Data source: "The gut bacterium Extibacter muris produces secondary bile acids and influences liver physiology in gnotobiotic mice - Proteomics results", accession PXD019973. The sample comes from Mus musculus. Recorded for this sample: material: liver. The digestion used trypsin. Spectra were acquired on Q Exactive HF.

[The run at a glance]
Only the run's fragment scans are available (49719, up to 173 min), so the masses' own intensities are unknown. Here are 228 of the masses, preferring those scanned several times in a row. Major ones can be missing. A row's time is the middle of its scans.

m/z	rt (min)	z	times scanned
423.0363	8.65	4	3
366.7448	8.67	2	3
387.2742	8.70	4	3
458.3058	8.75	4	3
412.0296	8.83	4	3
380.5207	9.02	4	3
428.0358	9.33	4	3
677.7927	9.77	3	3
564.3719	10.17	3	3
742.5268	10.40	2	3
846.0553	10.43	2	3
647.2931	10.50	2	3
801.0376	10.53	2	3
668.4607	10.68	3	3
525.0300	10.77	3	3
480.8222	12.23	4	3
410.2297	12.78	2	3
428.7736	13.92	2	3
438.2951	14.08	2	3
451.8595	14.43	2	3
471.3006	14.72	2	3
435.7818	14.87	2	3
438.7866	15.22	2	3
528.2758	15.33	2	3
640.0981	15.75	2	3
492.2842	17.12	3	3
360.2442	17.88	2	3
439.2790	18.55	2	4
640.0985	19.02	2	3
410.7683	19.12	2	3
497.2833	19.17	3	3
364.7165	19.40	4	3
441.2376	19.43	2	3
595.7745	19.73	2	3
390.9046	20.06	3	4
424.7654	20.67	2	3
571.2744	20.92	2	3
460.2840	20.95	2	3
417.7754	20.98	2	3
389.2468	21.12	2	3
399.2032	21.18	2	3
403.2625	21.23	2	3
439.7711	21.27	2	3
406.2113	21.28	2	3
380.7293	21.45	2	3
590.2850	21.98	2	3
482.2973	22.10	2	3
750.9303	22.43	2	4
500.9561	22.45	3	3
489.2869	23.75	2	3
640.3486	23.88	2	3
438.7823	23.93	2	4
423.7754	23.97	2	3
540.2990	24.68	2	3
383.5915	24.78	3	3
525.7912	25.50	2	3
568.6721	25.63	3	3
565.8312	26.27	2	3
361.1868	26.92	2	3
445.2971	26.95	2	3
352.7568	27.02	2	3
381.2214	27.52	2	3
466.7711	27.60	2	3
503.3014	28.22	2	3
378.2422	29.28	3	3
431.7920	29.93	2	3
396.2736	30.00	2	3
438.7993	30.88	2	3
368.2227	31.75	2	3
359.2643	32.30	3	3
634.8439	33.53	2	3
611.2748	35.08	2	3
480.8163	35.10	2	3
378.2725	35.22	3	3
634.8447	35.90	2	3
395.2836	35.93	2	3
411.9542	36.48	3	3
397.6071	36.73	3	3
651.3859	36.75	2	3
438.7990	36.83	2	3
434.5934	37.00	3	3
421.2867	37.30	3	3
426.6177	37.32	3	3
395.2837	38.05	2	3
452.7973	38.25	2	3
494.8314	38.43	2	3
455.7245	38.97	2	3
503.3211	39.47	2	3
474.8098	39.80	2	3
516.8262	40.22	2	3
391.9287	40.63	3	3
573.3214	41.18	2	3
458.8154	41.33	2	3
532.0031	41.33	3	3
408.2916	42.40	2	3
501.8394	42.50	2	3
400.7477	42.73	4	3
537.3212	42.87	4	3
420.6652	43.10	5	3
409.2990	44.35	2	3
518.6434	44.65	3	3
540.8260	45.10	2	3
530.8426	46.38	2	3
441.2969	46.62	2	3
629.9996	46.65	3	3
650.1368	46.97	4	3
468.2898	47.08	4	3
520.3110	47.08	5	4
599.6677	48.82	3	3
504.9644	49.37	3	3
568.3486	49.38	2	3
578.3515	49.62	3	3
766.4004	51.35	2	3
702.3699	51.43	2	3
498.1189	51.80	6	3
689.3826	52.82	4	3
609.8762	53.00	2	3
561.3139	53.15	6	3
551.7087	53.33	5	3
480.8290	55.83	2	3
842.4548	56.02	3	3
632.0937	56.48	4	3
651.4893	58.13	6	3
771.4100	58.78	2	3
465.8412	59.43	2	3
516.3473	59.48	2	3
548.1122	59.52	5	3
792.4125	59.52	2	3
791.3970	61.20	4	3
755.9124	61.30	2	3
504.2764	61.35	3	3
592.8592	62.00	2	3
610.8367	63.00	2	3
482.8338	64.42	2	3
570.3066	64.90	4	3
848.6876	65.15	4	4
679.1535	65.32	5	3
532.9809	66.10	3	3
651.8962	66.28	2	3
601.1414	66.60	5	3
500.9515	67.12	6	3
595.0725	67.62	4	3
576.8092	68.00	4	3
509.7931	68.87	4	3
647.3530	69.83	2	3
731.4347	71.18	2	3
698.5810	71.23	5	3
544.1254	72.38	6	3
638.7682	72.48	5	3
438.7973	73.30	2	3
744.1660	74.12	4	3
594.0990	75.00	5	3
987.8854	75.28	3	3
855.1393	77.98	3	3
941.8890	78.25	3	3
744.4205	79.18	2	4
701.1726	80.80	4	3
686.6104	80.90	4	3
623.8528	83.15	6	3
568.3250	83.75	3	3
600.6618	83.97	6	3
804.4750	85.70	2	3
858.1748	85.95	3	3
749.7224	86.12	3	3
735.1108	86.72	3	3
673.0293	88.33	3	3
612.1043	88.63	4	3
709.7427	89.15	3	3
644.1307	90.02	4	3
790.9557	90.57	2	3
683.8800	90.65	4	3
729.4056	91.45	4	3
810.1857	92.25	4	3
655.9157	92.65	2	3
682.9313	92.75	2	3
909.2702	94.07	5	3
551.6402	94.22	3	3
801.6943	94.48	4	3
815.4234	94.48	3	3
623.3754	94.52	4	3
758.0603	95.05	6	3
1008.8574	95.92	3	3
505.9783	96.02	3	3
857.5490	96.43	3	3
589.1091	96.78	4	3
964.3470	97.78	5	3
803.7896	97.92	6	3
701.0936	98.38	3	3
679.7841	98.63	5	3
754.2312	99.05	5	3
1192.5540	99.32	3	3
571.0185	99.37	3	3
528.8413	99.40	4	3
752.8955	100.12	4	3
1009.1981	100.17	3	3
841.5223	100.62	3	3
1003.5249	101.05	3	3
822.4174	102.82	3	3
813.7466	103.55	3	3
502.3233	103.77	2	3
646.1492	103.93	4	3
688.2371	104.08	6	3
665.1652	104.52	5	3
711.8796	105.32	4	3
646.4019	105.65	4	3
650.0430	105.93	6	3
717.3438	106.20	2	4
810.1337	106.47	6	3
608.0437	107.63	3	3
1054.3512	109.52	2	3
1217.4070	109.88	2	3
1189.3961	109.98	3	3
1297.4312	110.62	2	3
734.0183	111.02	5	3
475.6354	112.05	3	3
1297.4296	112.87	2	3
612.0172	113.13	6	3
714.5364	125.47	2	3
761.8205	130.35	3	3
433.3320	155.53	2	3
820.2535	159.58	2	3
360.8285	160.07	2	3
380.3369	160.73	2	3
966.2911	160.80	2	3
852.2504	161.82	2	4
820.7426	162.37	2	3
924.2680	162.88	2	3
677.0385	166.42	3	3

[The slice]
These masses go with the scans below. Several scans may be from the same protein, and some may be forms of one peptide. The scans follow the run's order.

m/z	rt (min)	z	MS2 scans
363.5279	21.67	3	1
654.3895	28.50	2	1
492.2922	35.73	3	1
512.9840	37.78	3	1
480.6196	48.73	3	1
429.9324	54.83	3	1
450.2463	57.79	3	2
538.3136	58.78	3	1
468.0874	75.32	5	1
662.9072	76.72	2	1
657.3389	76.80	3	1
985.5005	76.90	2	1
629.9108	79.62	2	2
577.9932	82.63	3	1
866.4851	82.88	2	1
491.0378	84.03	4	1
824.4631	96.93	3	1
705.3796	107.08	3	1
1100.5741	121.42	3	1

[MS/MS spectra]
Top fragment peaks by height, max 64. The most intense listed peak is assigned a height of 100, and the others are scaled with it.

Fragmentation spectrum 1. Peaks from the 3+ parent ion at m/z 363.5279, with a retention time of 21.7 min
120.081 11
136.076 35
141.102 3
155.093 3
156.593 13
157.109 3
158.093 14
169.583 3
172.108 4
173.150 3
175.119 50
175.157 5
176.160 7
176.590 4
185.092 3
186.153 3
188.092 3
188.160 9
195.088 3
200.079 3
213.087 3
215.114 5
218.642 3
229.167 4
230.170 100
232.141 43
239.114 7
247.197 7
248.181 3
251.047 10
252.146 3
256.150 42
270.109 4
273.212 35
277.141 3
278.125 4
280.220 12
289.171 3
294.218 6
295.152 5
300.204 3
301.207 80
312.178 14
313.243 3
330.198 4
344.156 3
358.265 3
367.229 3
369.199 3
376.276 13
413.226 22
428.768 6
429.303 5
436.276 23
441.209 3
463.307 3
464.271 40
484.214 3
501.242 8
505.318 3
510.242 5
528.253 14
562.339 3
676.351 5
Peaks accounted for:
136.076 immonium Y
156.593 y2++
157.109 y1-H2O
158.093 y1-NH3
175.119 y1
185.092 internal PD-CO
213.087 internal PD
230.170 cleaved tag
239.114 internal TH
273.212 a1
295.152 y2-NH3
301.207 b1
312.178 y2
413.226 y3
436.276 a2
464.271 b2
510.242 y4-H2O
528.253 y4
676.351 b4
Possible peptides:
- (tmt)-AYPDTHR | very high
Protein: Catalase (Cat, P24270)

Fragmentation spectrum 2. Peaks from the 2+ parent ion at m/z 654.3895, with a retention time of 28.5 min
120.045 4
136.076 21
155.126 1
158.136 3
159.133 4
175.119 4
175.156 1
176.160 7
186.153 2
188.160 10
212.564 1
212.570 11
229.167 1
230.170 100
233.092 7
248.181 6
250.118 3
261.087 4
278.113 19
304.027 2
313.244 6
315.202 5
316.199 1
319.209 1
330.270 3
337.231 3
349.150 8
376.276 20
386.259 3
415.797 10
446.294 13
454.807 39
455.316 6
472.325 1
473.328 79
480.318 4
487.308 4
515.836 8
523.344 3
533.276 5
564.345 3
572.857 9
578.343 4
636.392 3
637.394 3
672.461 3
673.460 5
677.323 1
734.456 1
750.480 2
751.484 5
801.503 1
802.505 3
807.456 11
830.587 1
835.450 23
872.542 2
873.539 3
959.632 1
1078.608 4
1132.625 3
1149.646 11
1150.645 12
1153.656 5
Peaks accounted for:
136.076 immonium Y
230.170 cleaved tag
250.118 a2
261.087 b2-NH3
278.113 b2
349.150 b3
376.276 y1
455.316 y2-H2O
473.328 y2
480.318 y4++
515.836 y5++
564.345 y6-NH3++
572.857 y6++
807.456 a5
830.587 y3
835.450 b5
959.632 y4
Possible peptides:
- YNAEK(tmt)PK(tmt) | very high
Protein: Catalase (Cat, P24270)

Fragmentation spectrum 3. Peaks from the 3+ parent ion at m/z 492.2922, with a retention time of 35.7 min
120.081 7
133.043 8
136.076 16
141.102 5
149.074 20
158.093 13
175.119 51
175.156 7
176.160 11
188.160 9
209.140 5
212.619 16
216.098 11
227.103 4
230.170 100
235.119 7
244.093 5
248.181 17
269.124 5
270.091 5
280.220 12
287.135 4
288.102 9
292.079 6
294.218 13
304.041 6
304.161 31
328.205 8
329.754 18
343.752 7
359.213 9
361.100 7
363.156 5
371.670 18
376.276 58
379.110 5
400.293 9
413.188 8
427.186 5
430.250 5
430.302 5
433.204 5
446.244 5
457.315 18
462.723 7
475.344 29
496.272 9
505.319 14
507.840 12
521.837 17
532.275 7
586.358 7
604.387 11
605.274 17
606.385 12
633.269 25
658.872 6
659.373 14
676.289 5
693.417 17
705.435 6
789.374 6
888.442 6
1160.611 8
Peaks accounted for:
158.093 y1-NH3
175.119 y1
230.170 cleaved tag
287.135 y2-NH3
294.218 b1++
304.161 y2
343.752 b2++
400.293 b3++
433.204 y3
457.315 b4++
521.837 b5++
586.358 b6++
676.289 y5
789.374 y6
888.442 y7
Possible peptides:
- (tmt)-K(tmt)VLNEEER | very high
Protein: Catalase (Cat, P24270)

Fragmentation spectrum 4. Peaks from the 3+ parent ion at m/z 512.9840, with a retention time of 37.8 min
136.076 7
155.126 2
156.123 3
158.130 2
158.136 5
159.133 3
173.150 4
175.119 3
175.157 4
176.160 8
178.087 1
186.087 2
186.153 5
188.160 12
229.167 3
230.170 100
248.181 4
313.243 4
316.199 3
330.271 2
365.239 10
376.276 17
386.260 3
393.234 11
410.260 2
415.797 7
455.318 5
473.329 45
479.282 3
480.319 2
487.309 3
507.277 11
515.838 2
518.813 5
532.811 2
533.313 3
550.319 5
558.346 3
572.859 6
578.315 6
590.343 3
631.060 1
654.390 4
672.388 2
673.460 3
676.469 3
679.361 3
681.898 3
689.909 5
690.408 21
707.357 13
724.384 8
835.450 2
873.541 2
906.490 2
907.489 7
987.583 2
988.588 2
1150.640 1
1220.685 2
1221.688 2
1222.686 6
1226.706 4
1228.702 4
Against scan 2, the neutral mass is about 229.17 Da heavier. Shared peaks include that scan's y1, y2, y4++, y5++ and y6++. Shifted by that mass: scan 2's b2 to 507.277, b3 to 578.315.
Peaks accounted for:
136.076 immonium Y
230.170 cleaved tag
365.239 a1
376.276 y1
393.234 b1
415.797 y3++
455.318 y2-H2O
473.329 y2
479.282 a2
480.319 y4++
507.277 b2
515.838 y5++
532.811 b5++
550.319 a3
558.346 internal AEK(tmt)
572.859 y6++
578.315 b3
672.388 internal NAEK(tmt)
679.361 a4
707.357 b4
Possible peptides:
- (tmt)-YNAEK(tmt)PK(tmt) | very high
Protein: Catalase (Cat, P24270)

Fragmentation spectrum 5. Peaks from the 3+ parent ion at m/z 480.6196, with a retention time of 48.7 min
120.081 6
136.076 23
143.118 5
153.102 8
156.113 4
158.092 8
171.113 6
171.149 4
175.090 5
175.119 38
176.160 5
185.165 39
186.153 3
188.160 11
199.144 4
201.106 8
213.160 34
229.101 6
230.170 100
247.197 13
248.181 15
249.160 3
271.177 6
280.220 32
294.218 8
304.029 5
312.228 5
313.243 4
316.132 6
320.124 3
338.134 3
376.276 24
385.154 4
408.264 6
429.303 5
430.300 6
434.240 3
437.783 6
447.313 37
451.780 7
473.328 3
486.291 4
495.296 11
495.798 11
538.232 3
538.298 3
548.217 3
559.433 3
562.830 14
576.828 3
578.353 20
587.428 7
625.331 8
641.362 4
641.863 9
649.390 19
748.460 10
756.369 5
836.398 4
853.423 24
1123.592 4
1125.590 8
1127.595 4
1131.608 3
Peaks accounted for:
136.076 immonium Y
158.092 y1-NH3
175.119 y1
230.170 cleaved tag
271.177 y2-NH3
294.218 b1++
316.132 internal PMS
320.124 internal SSY-H2O
338.134 internal SSY
408.264 b3++
434.240 y3-NH3
451.780 b4++
486.291 b5-H2O++
495.296 b5++
495.798 b5++ isotope
538.298 y4
559.433 a1
576.828 b6++
587.428 b1
625.331 y5
756.369 y6
836.398 y7-NH3
853.423 y7
Possible peptides:
- (tmt)-K(tmt)PMSSYLR | very high
Protein: Transcription factor A, mitochondrial (Tfam, P40630)

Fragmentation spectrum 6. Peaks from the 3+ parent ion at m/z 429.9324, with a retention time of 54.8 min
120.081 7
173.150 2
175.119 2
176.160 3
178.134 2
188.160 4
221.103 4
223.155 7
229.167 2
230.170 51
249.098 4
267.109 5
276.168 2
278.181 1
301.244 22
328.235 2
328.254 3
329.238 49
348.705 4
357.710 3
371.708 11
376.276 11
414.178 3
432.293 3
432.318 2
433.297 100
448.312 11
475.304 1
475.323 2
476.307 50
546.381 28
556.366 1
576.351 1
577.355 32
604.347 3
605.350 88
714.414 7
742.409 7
Peaks accounted for:
120.081 immonium F
230.170 cleaved tag
249.098 internal EH-H2O
267.109 internal EH
301.244 a1
329.238 b1
371.708 b4++
376.276 y1
414.178 internal FEH
433.297 y2
448.312 a2
476.307 b2
546.381 y3
577.355 a3
605.350 b3
714.414 a4
742.409 b4
Possible peptides:
- (tmt)-VFEHIGK(tmt) | very high
Protein: Catalase (Cat, P24270)

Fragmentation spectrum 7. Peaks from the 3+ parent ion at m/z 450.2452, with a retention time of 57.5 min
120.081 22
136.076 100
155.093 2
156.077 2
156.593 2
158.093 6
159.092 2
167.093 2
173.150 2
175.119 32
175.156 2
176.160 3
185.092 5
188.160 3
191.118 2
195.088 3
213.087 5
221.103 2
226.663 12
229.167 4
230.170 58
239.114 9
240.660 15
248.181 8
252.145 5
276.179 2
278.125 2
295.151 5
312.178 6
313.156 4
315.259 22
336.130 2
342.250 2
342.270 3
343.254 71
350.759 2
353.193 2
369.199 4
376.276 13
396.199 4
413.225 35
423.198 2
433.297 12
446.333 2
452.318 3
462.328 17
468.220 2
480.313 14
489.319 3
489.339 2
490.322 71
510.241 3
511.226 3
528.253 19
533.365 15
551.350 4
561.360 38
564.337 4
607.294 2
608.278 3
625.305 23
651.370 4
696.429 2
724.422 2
Compared with scan 1, this peptide measures about 260.15 Da heavier. The peaks in common include that scan's y1, y2, y2++, y3 and y4. Moved by the same mass: that scan's b1 to 561.360 (b3 here), b2 to 724.422 (b4 here).
Peaks accounted for:
120.081 immonium F
136.076 immonium Y
156.593 y2++
158.093 y1-NH3
175.119 y1
185.092 internal PD-CO
213.087 internal PD
221.103 internal TH-H2O
230.170 cleaved tag
239.114 internal TH
295.151 y2-NH3
312.178 y2
313.156 y5++
315.259 a1
343.254 b1
396.199 y3-NH3
413.225 y3
462.328 a2
490.322 b2
510.241 y4-H2O
511.226 y4-NH3
528.253 y4
533.365 a3
561.360 b3
607.294 y5-H2O
608.278 y5-NH3
625.305 y5
696.429 a4
724.422 b4
Possible peptides:
- (tmt)-LFAYPDTHR | very high
Protein: Catalase (Cat, P24270)

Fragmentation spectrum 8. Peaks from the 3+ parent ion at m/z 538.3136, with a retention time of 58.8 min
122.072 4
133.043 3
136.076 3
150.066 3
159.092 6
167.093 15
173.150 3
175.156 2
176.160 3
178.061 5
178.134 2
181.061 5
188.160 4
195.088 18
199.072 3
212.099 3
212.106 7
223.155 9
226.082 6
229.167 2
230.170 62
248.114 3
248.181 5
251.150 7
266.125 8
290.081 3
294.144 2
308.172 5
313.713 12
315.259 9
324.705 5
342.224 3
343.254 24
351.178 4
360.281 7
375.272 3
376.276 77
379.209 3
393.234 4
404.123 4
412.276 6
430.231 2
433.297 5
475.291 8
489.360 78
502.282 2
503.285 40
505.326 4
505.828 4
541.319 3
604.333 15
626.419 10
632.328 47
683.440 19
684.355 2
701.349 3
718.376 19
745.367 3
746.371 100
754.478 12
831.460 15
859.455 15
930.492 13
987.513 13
Peaks accounted for:
133.043 immonium C(cam)
167.093 internal GH-CO
195.088 internal GH
223.155 internal HL-CO
230.170 cleaved tag
251.150 internal HL
266.125 internal AGH
290.081 internal C(cam)E
308.172 internal GHL
313.713 y3++
315.259 a1
342.224 y4++
343.254 b1
376.276 y1
379.209 internal IAGH
404.123 internal C(cam)EN
475.291 a2
489.360 y2
503.285 b2
604.333 a3
626.419 y3
632.328 b3
683.440 y4
718.376 a4
746.371 b4
754.478 y5
831.460 a5
859.455 b5
930.492 b6
987.513 b7
Possible peptides:
- (tmt)-LC(cam)ENIAGHLK(tmt) | very high
Protein: Catalase (Cat, P24270)

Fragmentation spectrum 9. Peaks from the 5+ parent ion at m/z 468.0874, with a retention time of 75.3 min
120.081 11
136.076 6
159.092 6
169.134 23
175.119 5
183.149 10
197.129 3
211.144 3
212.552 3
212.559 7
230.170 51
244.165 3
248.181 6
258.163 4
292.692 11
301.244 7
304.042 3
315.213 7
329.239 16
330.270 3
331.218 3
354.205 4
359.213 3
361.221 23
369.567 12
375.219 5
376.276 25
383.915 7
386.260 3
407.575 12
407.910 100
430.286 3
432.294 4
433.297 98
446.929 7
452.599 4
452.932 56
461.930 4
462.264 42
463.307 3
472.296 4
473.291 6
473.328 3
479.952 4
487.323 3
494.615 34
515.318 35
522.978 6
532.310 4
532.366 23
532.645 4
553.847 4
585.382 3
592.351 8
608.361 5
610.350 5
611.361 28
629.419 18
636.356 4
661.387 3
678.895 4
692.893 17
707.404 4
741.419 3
Peaks accounted for:
136.076 immonium Y
159.092 immonium W
169.134 internal PV-CO
183.149 internal PL-CO
197.129 internal PV
211.144 internal PL
230.170 cleaved tag
301.244 a1
315.213 y4++
329.239 b1
369.567 b5+++
375.219 b4++
376.276 y1
407.910 b6+++
433.297 y2
462.264 b7+++
473.291 internal K(tmt)D
487.323 a2
494.615 b8+++
515.318 b2
532.310 b9+++
532.366 y3
532.645 b9+++ isotope
553.847 b5++
610.350 internal HK(tmt)D
611.361 b6++
629.419 y4
636.356 internal K(tmt)DY
692.893 b7++
707.404 internal PHK(tmt)D
741.419 b8++
Possible peptides:
- (tmt)-VWPHK(tmt)DYPLIPVGK(tmt) | very high
Protein: Catalase (Cat, P24270)

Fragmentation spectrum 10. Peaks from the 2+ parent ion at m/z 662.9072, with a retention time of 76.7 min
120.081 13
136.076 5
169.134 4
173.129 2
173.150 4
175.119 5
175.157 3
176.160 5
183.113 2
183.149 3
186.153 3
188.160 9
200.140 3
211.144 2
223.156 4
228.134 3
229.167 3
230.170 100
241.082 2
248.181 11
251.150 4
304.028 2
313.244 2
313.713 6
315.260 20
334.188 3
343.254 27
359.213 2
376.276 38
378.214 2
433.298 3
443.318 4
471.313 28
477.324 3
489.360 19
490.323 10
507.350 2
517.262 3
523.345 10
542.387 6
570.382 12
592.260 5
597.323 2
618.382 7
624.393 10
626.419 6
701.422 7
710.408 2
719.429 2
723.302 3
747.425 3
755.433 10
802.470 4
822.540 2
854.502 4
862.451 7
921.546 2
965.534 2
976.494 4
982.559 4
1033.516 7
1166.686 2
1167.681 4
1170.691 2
Peaks accounted for:
120.081 immonium F
200.140 internal QV-CO
228.134 internal QV
230.170 cleaved tag
315.260 a1
343.254 b1
376.276 y1
443.318 a2
471.313 b2
523.345 y2
542.387 a3
570.382 b3
624.393 y3
701.422 b4
755.433 y4
802.470 b5
854.502 y5
965.534 y6-NH3
982.559 y6
Possible peptides:
- (tmt)-IQVMTFK(tmt) | very high
Protein: Catalase (Cat, P24270)

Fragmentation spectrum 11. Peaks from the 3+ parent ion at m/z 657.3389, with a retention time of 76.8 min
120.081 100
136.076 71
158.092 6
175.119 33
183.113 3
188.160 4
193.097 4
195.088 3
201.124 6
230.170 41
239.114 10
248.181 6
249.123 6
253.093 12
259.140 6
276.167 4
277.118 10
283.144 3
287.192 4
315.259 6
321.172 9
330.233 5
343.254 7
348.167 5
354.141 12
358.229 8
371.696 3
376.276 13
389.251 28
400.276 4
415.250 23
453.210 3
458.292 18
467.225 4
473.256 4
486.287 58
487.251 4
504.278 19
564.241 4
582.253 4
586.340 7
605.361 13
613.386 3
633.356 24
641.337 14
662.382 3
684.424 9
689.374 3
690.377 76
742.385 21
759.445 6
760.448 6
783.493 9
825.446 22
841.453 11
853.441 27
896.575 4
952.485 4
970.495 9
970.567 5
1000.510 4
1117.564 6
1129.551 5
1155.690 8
Peaks accounted for:
120.081 immonium F
136.076 immonium Y
158.092 y1-NH3
175.119 y1
183.113 internal VT-H2O
201.124 internal VT
230.170 cleaved tag
239.114 internal TH
249.123 internal FE-CO
253.093 internal HD
259.140 y2-NH3
276.167 y2
277.118 internal FE
287.192 b1
321.172 y5++
330.233 a2
354.141 internal THD
358.229 b2
371.696 y6++
389.251 y3
415.250 b3
453.210 internal VTHD
458.292 a4
467.225 internal EVTH
486.287 b4
487.251 y4-NH3
504.278 y4
605.361 a5
633.356 b5
641.337 y5
662.382 a6
690.377 b6
742.385 y6
825.446 a7
841.453 y7
853.441 b7
952.485 y8-H2O
970.495 y8
1000.510 b8
1117.564 y9
1129.551 b9
Possible peptides:
- (tmt)-GAGAFGYFEVTHDITR | very high
Protein: Catalase (Cat, P24270)
Probably mixed in: (tmt)-LGVGGAVLLER, charge 2, m/z 656.91; its peaks: b2 400.276, b5 613.386, b6 684.424, b7 783.493, b8 896.575, y10 970.567

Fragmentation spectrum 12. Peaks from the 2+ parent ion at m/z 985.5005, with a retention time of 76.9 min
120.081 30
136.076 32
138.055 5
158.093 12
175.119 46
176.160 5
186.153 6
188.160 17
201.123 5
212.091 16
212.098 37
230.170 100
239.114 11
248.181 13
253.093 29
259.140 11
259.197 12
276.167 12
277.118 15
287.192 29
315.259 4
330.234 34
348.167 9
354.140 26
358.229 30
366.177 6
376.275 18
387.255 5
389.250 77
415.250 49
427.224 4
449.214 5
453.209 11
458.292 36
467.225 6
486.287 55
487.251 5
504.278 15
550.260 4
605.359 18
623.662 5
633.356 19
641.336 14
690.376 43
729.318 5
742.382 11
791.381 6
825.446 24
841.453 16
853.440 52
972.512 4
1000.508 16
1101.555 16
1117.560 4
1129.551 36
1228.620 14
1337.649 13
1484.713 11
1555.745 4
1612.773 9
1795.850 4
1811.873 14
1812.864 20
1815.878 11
Same neutral mass as scan 11, at another charge and at about the same time. Shared peaks include scan 11's y1, y2, y3, y4, y5, y6, y7 and y9.
Peaks accounted for:
120.081 immonium F
136.076 immonium Y
158.093 y1-NH3
175.119 y1
201.123 internal VT
230.170 cleaved tag
239.114 internal TH
253.093 internal HD
259.140 y2-NH3
259.197 a1
276.167 y2
277.118 internal FE
287.192 b1
330.234 a2
354.140 internal THD
358.229 b2
366.177 internal HDI
387.255 a3
389.250 y3
415.250 b3
453.209 internal VTHD
458.292 a4
467.225 internal EVTH
486.287 b4
487.251 y4-NH3
504.278 y4
605.359 a5
633.356 b5
641.336 y5
690.376 b6
742.382 y6
791.381 b13++
825.446 a7
841.453 y7
853.440 b7
972.512 a8
1000.508 b8
1101.555 a9
1117.560 y9
1129.551 b9
1228.620 b10
1337.649 y11
1484.713 y12
1555.745 y13
1612.773 y14
Possible peptides:
- (tmt)-GAGAFGYFEVTHDITR | very high
Protein: Catalase (Cat, P24270)

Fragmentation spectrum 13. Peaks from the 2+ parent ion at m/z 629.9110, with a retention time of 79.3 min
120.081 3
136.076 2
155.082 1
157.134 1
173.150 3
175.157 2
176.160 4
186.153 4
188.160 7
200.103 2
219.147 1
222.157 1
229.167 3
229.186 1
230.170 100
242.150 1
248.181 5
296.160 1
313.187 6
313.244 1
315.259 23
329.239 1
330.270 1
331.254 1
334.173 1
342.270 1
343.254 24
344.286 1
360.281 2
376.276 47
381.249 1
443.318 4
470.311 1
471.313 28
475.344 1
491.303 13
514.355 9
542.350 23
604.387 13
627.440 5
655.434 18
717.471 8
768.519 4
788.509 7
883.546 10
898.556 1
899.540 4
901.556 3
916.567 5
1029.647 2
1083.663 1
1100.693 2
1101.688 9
Peaks accounted for:
200.103 internal QA
230.170 cleaved tag
313.187 internal QAL
315.259 a1
343.254 b1
376.276 y1
443.318 a2
471.313 b2
491.303 y2
514.355 a3
542.350 b3
604.387 y3
627.440 a4
655.434 b4
717.471 y4
768.519 b5
788.509 y5
883.546 b6
898.556 y6-H2O
899.540 y6-NH3
916.567 y6
Possible peptides:
- (tmt)-IQALLDK(tmt) | very high
Protein: Catalase (Cat, P24270)

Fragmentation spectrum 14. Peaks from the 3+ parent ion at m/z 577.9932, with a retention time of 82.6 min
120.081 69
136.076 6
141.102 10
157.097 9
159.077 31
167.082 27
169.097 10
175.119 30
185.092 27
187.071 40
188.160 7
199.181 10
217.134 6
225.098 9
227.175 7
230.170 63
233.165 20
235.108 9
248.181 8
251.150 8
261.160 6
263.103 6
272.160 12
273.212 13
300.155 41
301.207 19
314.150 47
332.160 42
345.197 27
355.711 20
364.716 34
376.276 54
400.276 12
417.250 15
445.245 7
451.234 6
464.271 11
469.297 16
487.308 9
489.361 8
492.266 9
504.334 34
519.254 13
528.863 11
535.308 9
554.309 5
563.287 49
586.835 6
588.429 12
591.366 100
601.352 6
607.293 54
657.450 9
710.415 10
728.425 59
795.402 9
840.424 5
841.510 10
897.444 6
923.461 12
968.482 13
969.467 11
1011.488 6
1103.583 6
Peaks accounted for:
120.081 immonium F
157.097 internal PS-CO
159.077 a2
167.082 internal PS-H2O
185.092 internal PS
187.071 b2
199.181 internal IL-CO
225.098 internal HS
227.175 internal IL
230.170 cleaved tag
233.165 internal LF-CO
235.108 internal SF
251.150 internal IH
261.160 internal LF
272.160 a3
300.155 b3
314.150 internal FPS-H2O
332.160 internal FPS
355.711 y4-H2O++
364.716 y4++
376.276 y1
445.245 internal LFPS
487.308 y2-NH3
504.334 y2
586.835 y8++
591.366 y3
710.415 y4-H2O
728.425 y4
841.510 y5
Possible peptides:
- DAILFPSFIHSQK(tmt) | low
- DALLFPSFIHSQK(tmt) | low
Protein: Catalase (Cat, P24270)

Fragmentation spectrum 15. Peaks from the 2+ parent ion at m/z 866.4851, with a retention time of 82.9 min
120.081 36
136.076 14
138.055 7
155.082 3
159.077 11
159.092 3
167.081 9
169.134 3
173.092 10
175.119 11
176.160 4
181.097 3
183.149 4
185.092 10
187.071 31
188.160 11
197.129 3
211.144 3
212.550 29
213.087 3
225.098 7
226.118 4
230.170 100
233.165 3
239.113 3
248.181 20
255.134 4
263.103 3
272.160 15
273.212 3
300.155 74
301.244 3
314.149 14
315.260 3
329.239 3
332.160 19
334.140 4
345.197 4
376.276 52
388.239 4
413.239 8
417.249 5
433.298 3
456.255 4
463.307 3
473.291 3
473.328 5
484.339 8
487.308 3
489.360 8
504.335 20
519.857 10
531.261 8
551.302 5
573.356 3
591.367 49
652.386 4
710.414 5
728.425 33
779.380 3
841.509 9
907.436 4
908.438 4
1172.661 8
Peaks accounted for:
120.081 immonium F
159.077 a2
167.081 internal PS-H2O
185.092 internal PS
187.071 b2
225.098 internal HS
230.170 cleaved tag
272.160 a3
300.155 b3
314.149 internal FPS-H2O
332.160 internal FPS
376.276 y1
413.239 b4
487.308 y2-NH3
504.335 y2
573.356 y3-H2O
591.367 y3
710.414 y4-H2O
728.425 y4
841.509 y5
1172.661 y8
Possible peptides:
- DAILFPSFIHSQK(tmt) | low
- DALLFPSFIHSQK(tmt) | low
Protein: Catalase (Cat, P24270)

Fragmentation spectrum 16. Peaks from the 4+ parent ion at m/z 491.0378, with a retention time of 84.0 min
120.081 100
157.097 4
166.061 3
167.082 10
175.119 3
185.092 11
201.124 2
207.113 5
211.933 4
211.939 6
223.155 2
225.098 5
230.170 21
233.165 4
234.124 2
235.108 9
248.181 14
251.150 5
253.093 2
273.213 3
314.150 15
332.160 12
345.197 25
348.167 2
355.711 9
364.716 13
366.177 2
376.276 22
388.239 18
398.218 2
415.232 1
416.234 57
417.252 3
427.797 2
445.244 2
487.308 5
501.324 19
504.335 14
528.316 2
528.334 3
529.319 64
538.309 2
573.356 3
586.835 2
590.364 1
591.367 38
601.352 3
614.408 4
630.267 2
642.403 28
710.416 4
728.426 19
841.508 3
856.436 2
Peaks accounted for:
120.081 immonium F
157.097 internal PS-CO
167.082 internal PS-H2O
185.092 internal PS
207.113 internal SF-CO
223.155 internal IH-CO
225.098 internal HS
230.170 cleaved tag
235.108 internal SF
251.150 internal IH
314.150 internal FPS-H2O
332.160 internal FPS
345.197 b1
355.711 y4-H2O++
364.716 y4++
376.276 y1
388.239 a2
398.218 internal FIH
416.234 b2
445.244 internal LFPS
487.308 y2-NH3
501.324 a3
504.335 y2
529.319 b3
538.309 y7++
573.356 y3-H2O
586.835 y8++
591.367 y3
614.408 a4
642.403 b4
710.416 y4-H2O
728.426 y4
841.508 y5
Possible peptides:
- (tmt)-DAILFPSFIHSQK(tmt) | low
- (tmt)-DALLFPSFIHSQK(tmt) | low
Protein: Catalase (Cat, P24270)

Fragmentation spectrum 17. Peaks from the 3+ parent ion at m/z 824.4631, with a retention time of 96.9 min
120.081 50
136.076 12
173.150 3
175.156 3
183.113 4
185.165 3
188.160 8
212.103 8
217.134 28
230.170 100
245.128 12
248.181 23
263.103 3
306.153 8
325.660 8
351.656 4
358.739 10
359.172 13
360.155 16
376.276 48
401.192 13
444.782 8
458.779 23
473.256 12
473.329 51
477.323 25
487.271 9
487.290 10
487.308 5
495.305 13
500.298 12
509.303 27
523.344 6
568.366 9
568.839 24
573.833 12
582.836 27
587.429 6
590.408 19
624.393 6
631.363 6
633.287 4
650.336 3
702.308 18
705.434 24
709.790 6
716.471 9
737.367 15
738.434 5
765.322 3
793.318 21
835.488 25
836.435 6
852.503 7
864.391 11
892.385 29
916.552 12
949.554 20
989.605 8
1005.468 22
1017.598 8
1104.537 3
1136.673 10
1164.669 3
Peaks accounted for:
120.081 immonium F
230.170 cleaved tag
358.739 b2++
359.172 internal PFN
360.155 internal PFD
376.276 y1
458.779 b4++
477.323 y2
500.298 b5-H2O++
509.303 b5++
573.833 b6-H2O++
582.836 b6++
587.429 b1
590.408 y3
631.363 b7++
705.434 y4
716.471 b2
852.503 y5
916.552 b4
949.554 y6
989.605 a5
1017.598 b5
1136.673 a6
1164.669 b6
Possible peptides:
- (tmt)-K(tmt)EAETFPFNPFDLTK(tmt) | very high
Protein: Catalase (Cat, P24270)

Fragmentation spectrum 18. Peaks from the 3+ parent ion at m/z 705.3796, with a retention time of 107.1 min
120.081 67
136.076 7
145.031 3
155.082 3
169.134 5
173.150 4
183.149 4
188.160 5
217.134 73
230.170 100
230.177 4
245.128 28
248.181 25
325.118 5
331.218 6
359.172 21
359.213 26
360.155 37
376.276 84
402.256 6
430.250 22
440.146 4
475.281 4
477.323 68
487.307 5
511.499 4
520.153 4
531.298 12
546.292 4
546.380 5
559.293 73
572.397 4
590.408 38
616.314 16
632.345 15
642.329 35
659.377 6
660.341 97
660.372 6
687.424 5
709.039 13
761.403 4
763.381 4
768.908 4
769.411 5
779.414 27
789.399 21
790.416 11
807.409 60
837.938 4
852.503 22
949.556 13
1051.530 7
Compared with scan 17, the neutral mass is about 357.25 Da lighter. Recurring here: that scan's y1, y2, y3, y5 and y6. Moved by the same mass: that scan's b2 to 359.213 (b1 here), b4 to 559.293 (b3 here), b5 to 660.341 (b4 here), b6 to 807.409 (b5 here).
Peaks accounted for:
120.081 immonium F
217.134 internal FP-CO
230.170 cleaved tag
245.128 internal FP
331.218 a1
359.172 internal PFN
359.213 b1
360.155 internal PFD
376.276 y1
402.256 a2
430.250 b2
475.281 y6++
477.323 y2
531.298 a3
559.293 b3
572.397 y3-H2O
590.408 y3
632.345 a4
642.329 b4-H2O
660.341 b4
687.424 y4-H2O
769.411 y11-H2O++
779.414 a5
789.399 b5-H2O
807.409 b5
852.503 y5
949.556 y6
1051.530 b7
Possible peptides:
- (tmt)-EAETFPFNPFDLTK(tmt) | very high
Protein: Catalase (Cat, P24270)

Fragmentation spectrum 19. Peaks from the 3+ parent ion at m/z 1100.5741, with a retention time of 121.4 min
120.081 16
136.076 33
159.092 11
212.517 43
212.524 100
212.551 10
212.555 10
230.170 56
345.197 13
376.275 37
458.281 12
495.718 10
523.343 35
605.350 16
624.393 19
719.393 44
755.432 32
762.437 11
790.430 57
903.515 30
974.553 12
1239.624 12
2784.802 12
Peaks accounted for:
120.081 immonium F
136.076 immonium Y
159.092 immonium W
230.170 cleaved tag
345.197 b1
376.275 y1
458.281 b2
523.343 y2
605.350 b3
624.393 y3
719.393 b4
755.432 y4
762.437 a5
790.430 b5
903.515 b6
974.553 b7
Possible peptides:
- (tmt)-DLFNAIANGNYPSWTFYIQVMTFK(tmt) selected as M+1 | moderate
- (tmt)-DLFNAIAN(deam)GNYPSWTFYIQVMTFK(tmt) | very low
Protein: Catalase (Cat, P24270)

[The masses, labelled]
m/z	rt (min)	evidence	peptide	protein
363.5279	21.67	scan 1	(tmt)-AYPDTHR	Cat
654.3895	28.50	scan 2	YNAEK(tmt)PK(tmt)	Cat
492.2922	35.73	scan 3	(tmt)-K(tmt)VLNEEER	Cat
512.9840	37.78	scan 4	(tmt)-YNAEK(tmt)PK(tmt)	Cat
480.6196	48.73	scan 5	(tmt)-K(tmt)PMSSYLR	Tfam
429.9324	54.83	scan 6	(tmt)-VFEHIGK(tmt)	Cat
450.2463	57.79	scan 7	(tmt)-LFAYPDTHR	Cat
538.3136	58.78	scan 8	(tmt)-LC(cam)ENIAGHLK(tmt)	Cat
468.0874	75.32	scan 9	(tmt)-VWPHK(tmt)DYPLIPVGK(tmt)	Cat
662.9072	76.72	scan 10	(tmt)-IQVMTFK(tmt)	Cat
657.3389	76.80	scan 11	(tmt)-GAGAFGYFEVTHDITR	Cat
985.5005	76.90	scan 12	(tmt)-GAGAFGYFEVTHDITR	Cat
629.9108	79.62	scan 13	(tmt)-IQALLDK(tmt)	Cat
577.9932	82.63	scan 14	DAILFPSFIHSQK(tmt) (I or L uncertain)	Cat
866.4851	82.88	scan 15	DAILFPSFIHSQK(tmt) (I or L uncertain)	Cat
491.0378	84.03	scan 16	(tmt)-DAILFPSFIHSQK(tmt) (I or L uncertain)	Cat
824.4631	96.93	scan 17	(tmt)-K(tmt)EAETFPFNPFDLTK(tmt)	Cat
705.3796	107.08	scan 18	(tmt)-EAETFPFNPFDLTK(tmt)	Cat
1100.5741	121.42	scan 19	(tmt)-DLFNAIANGNYPSWTFYIQVMTFK(tmt) selected as M+1 (uncertain)	Cat

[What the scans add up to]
- Scans 1, 2, 3, 4, 6, 7, 8, 9, 10, 11, 12, 13, 14, 15, 16, 17, 18 and 19: 14 peptides of Catalase (Cat, P24270). These scans cover residues 78-93, 99-105, 157-169, 264-315, 355-363, 449-456, 459-468 and 493-506 of its 527 residues.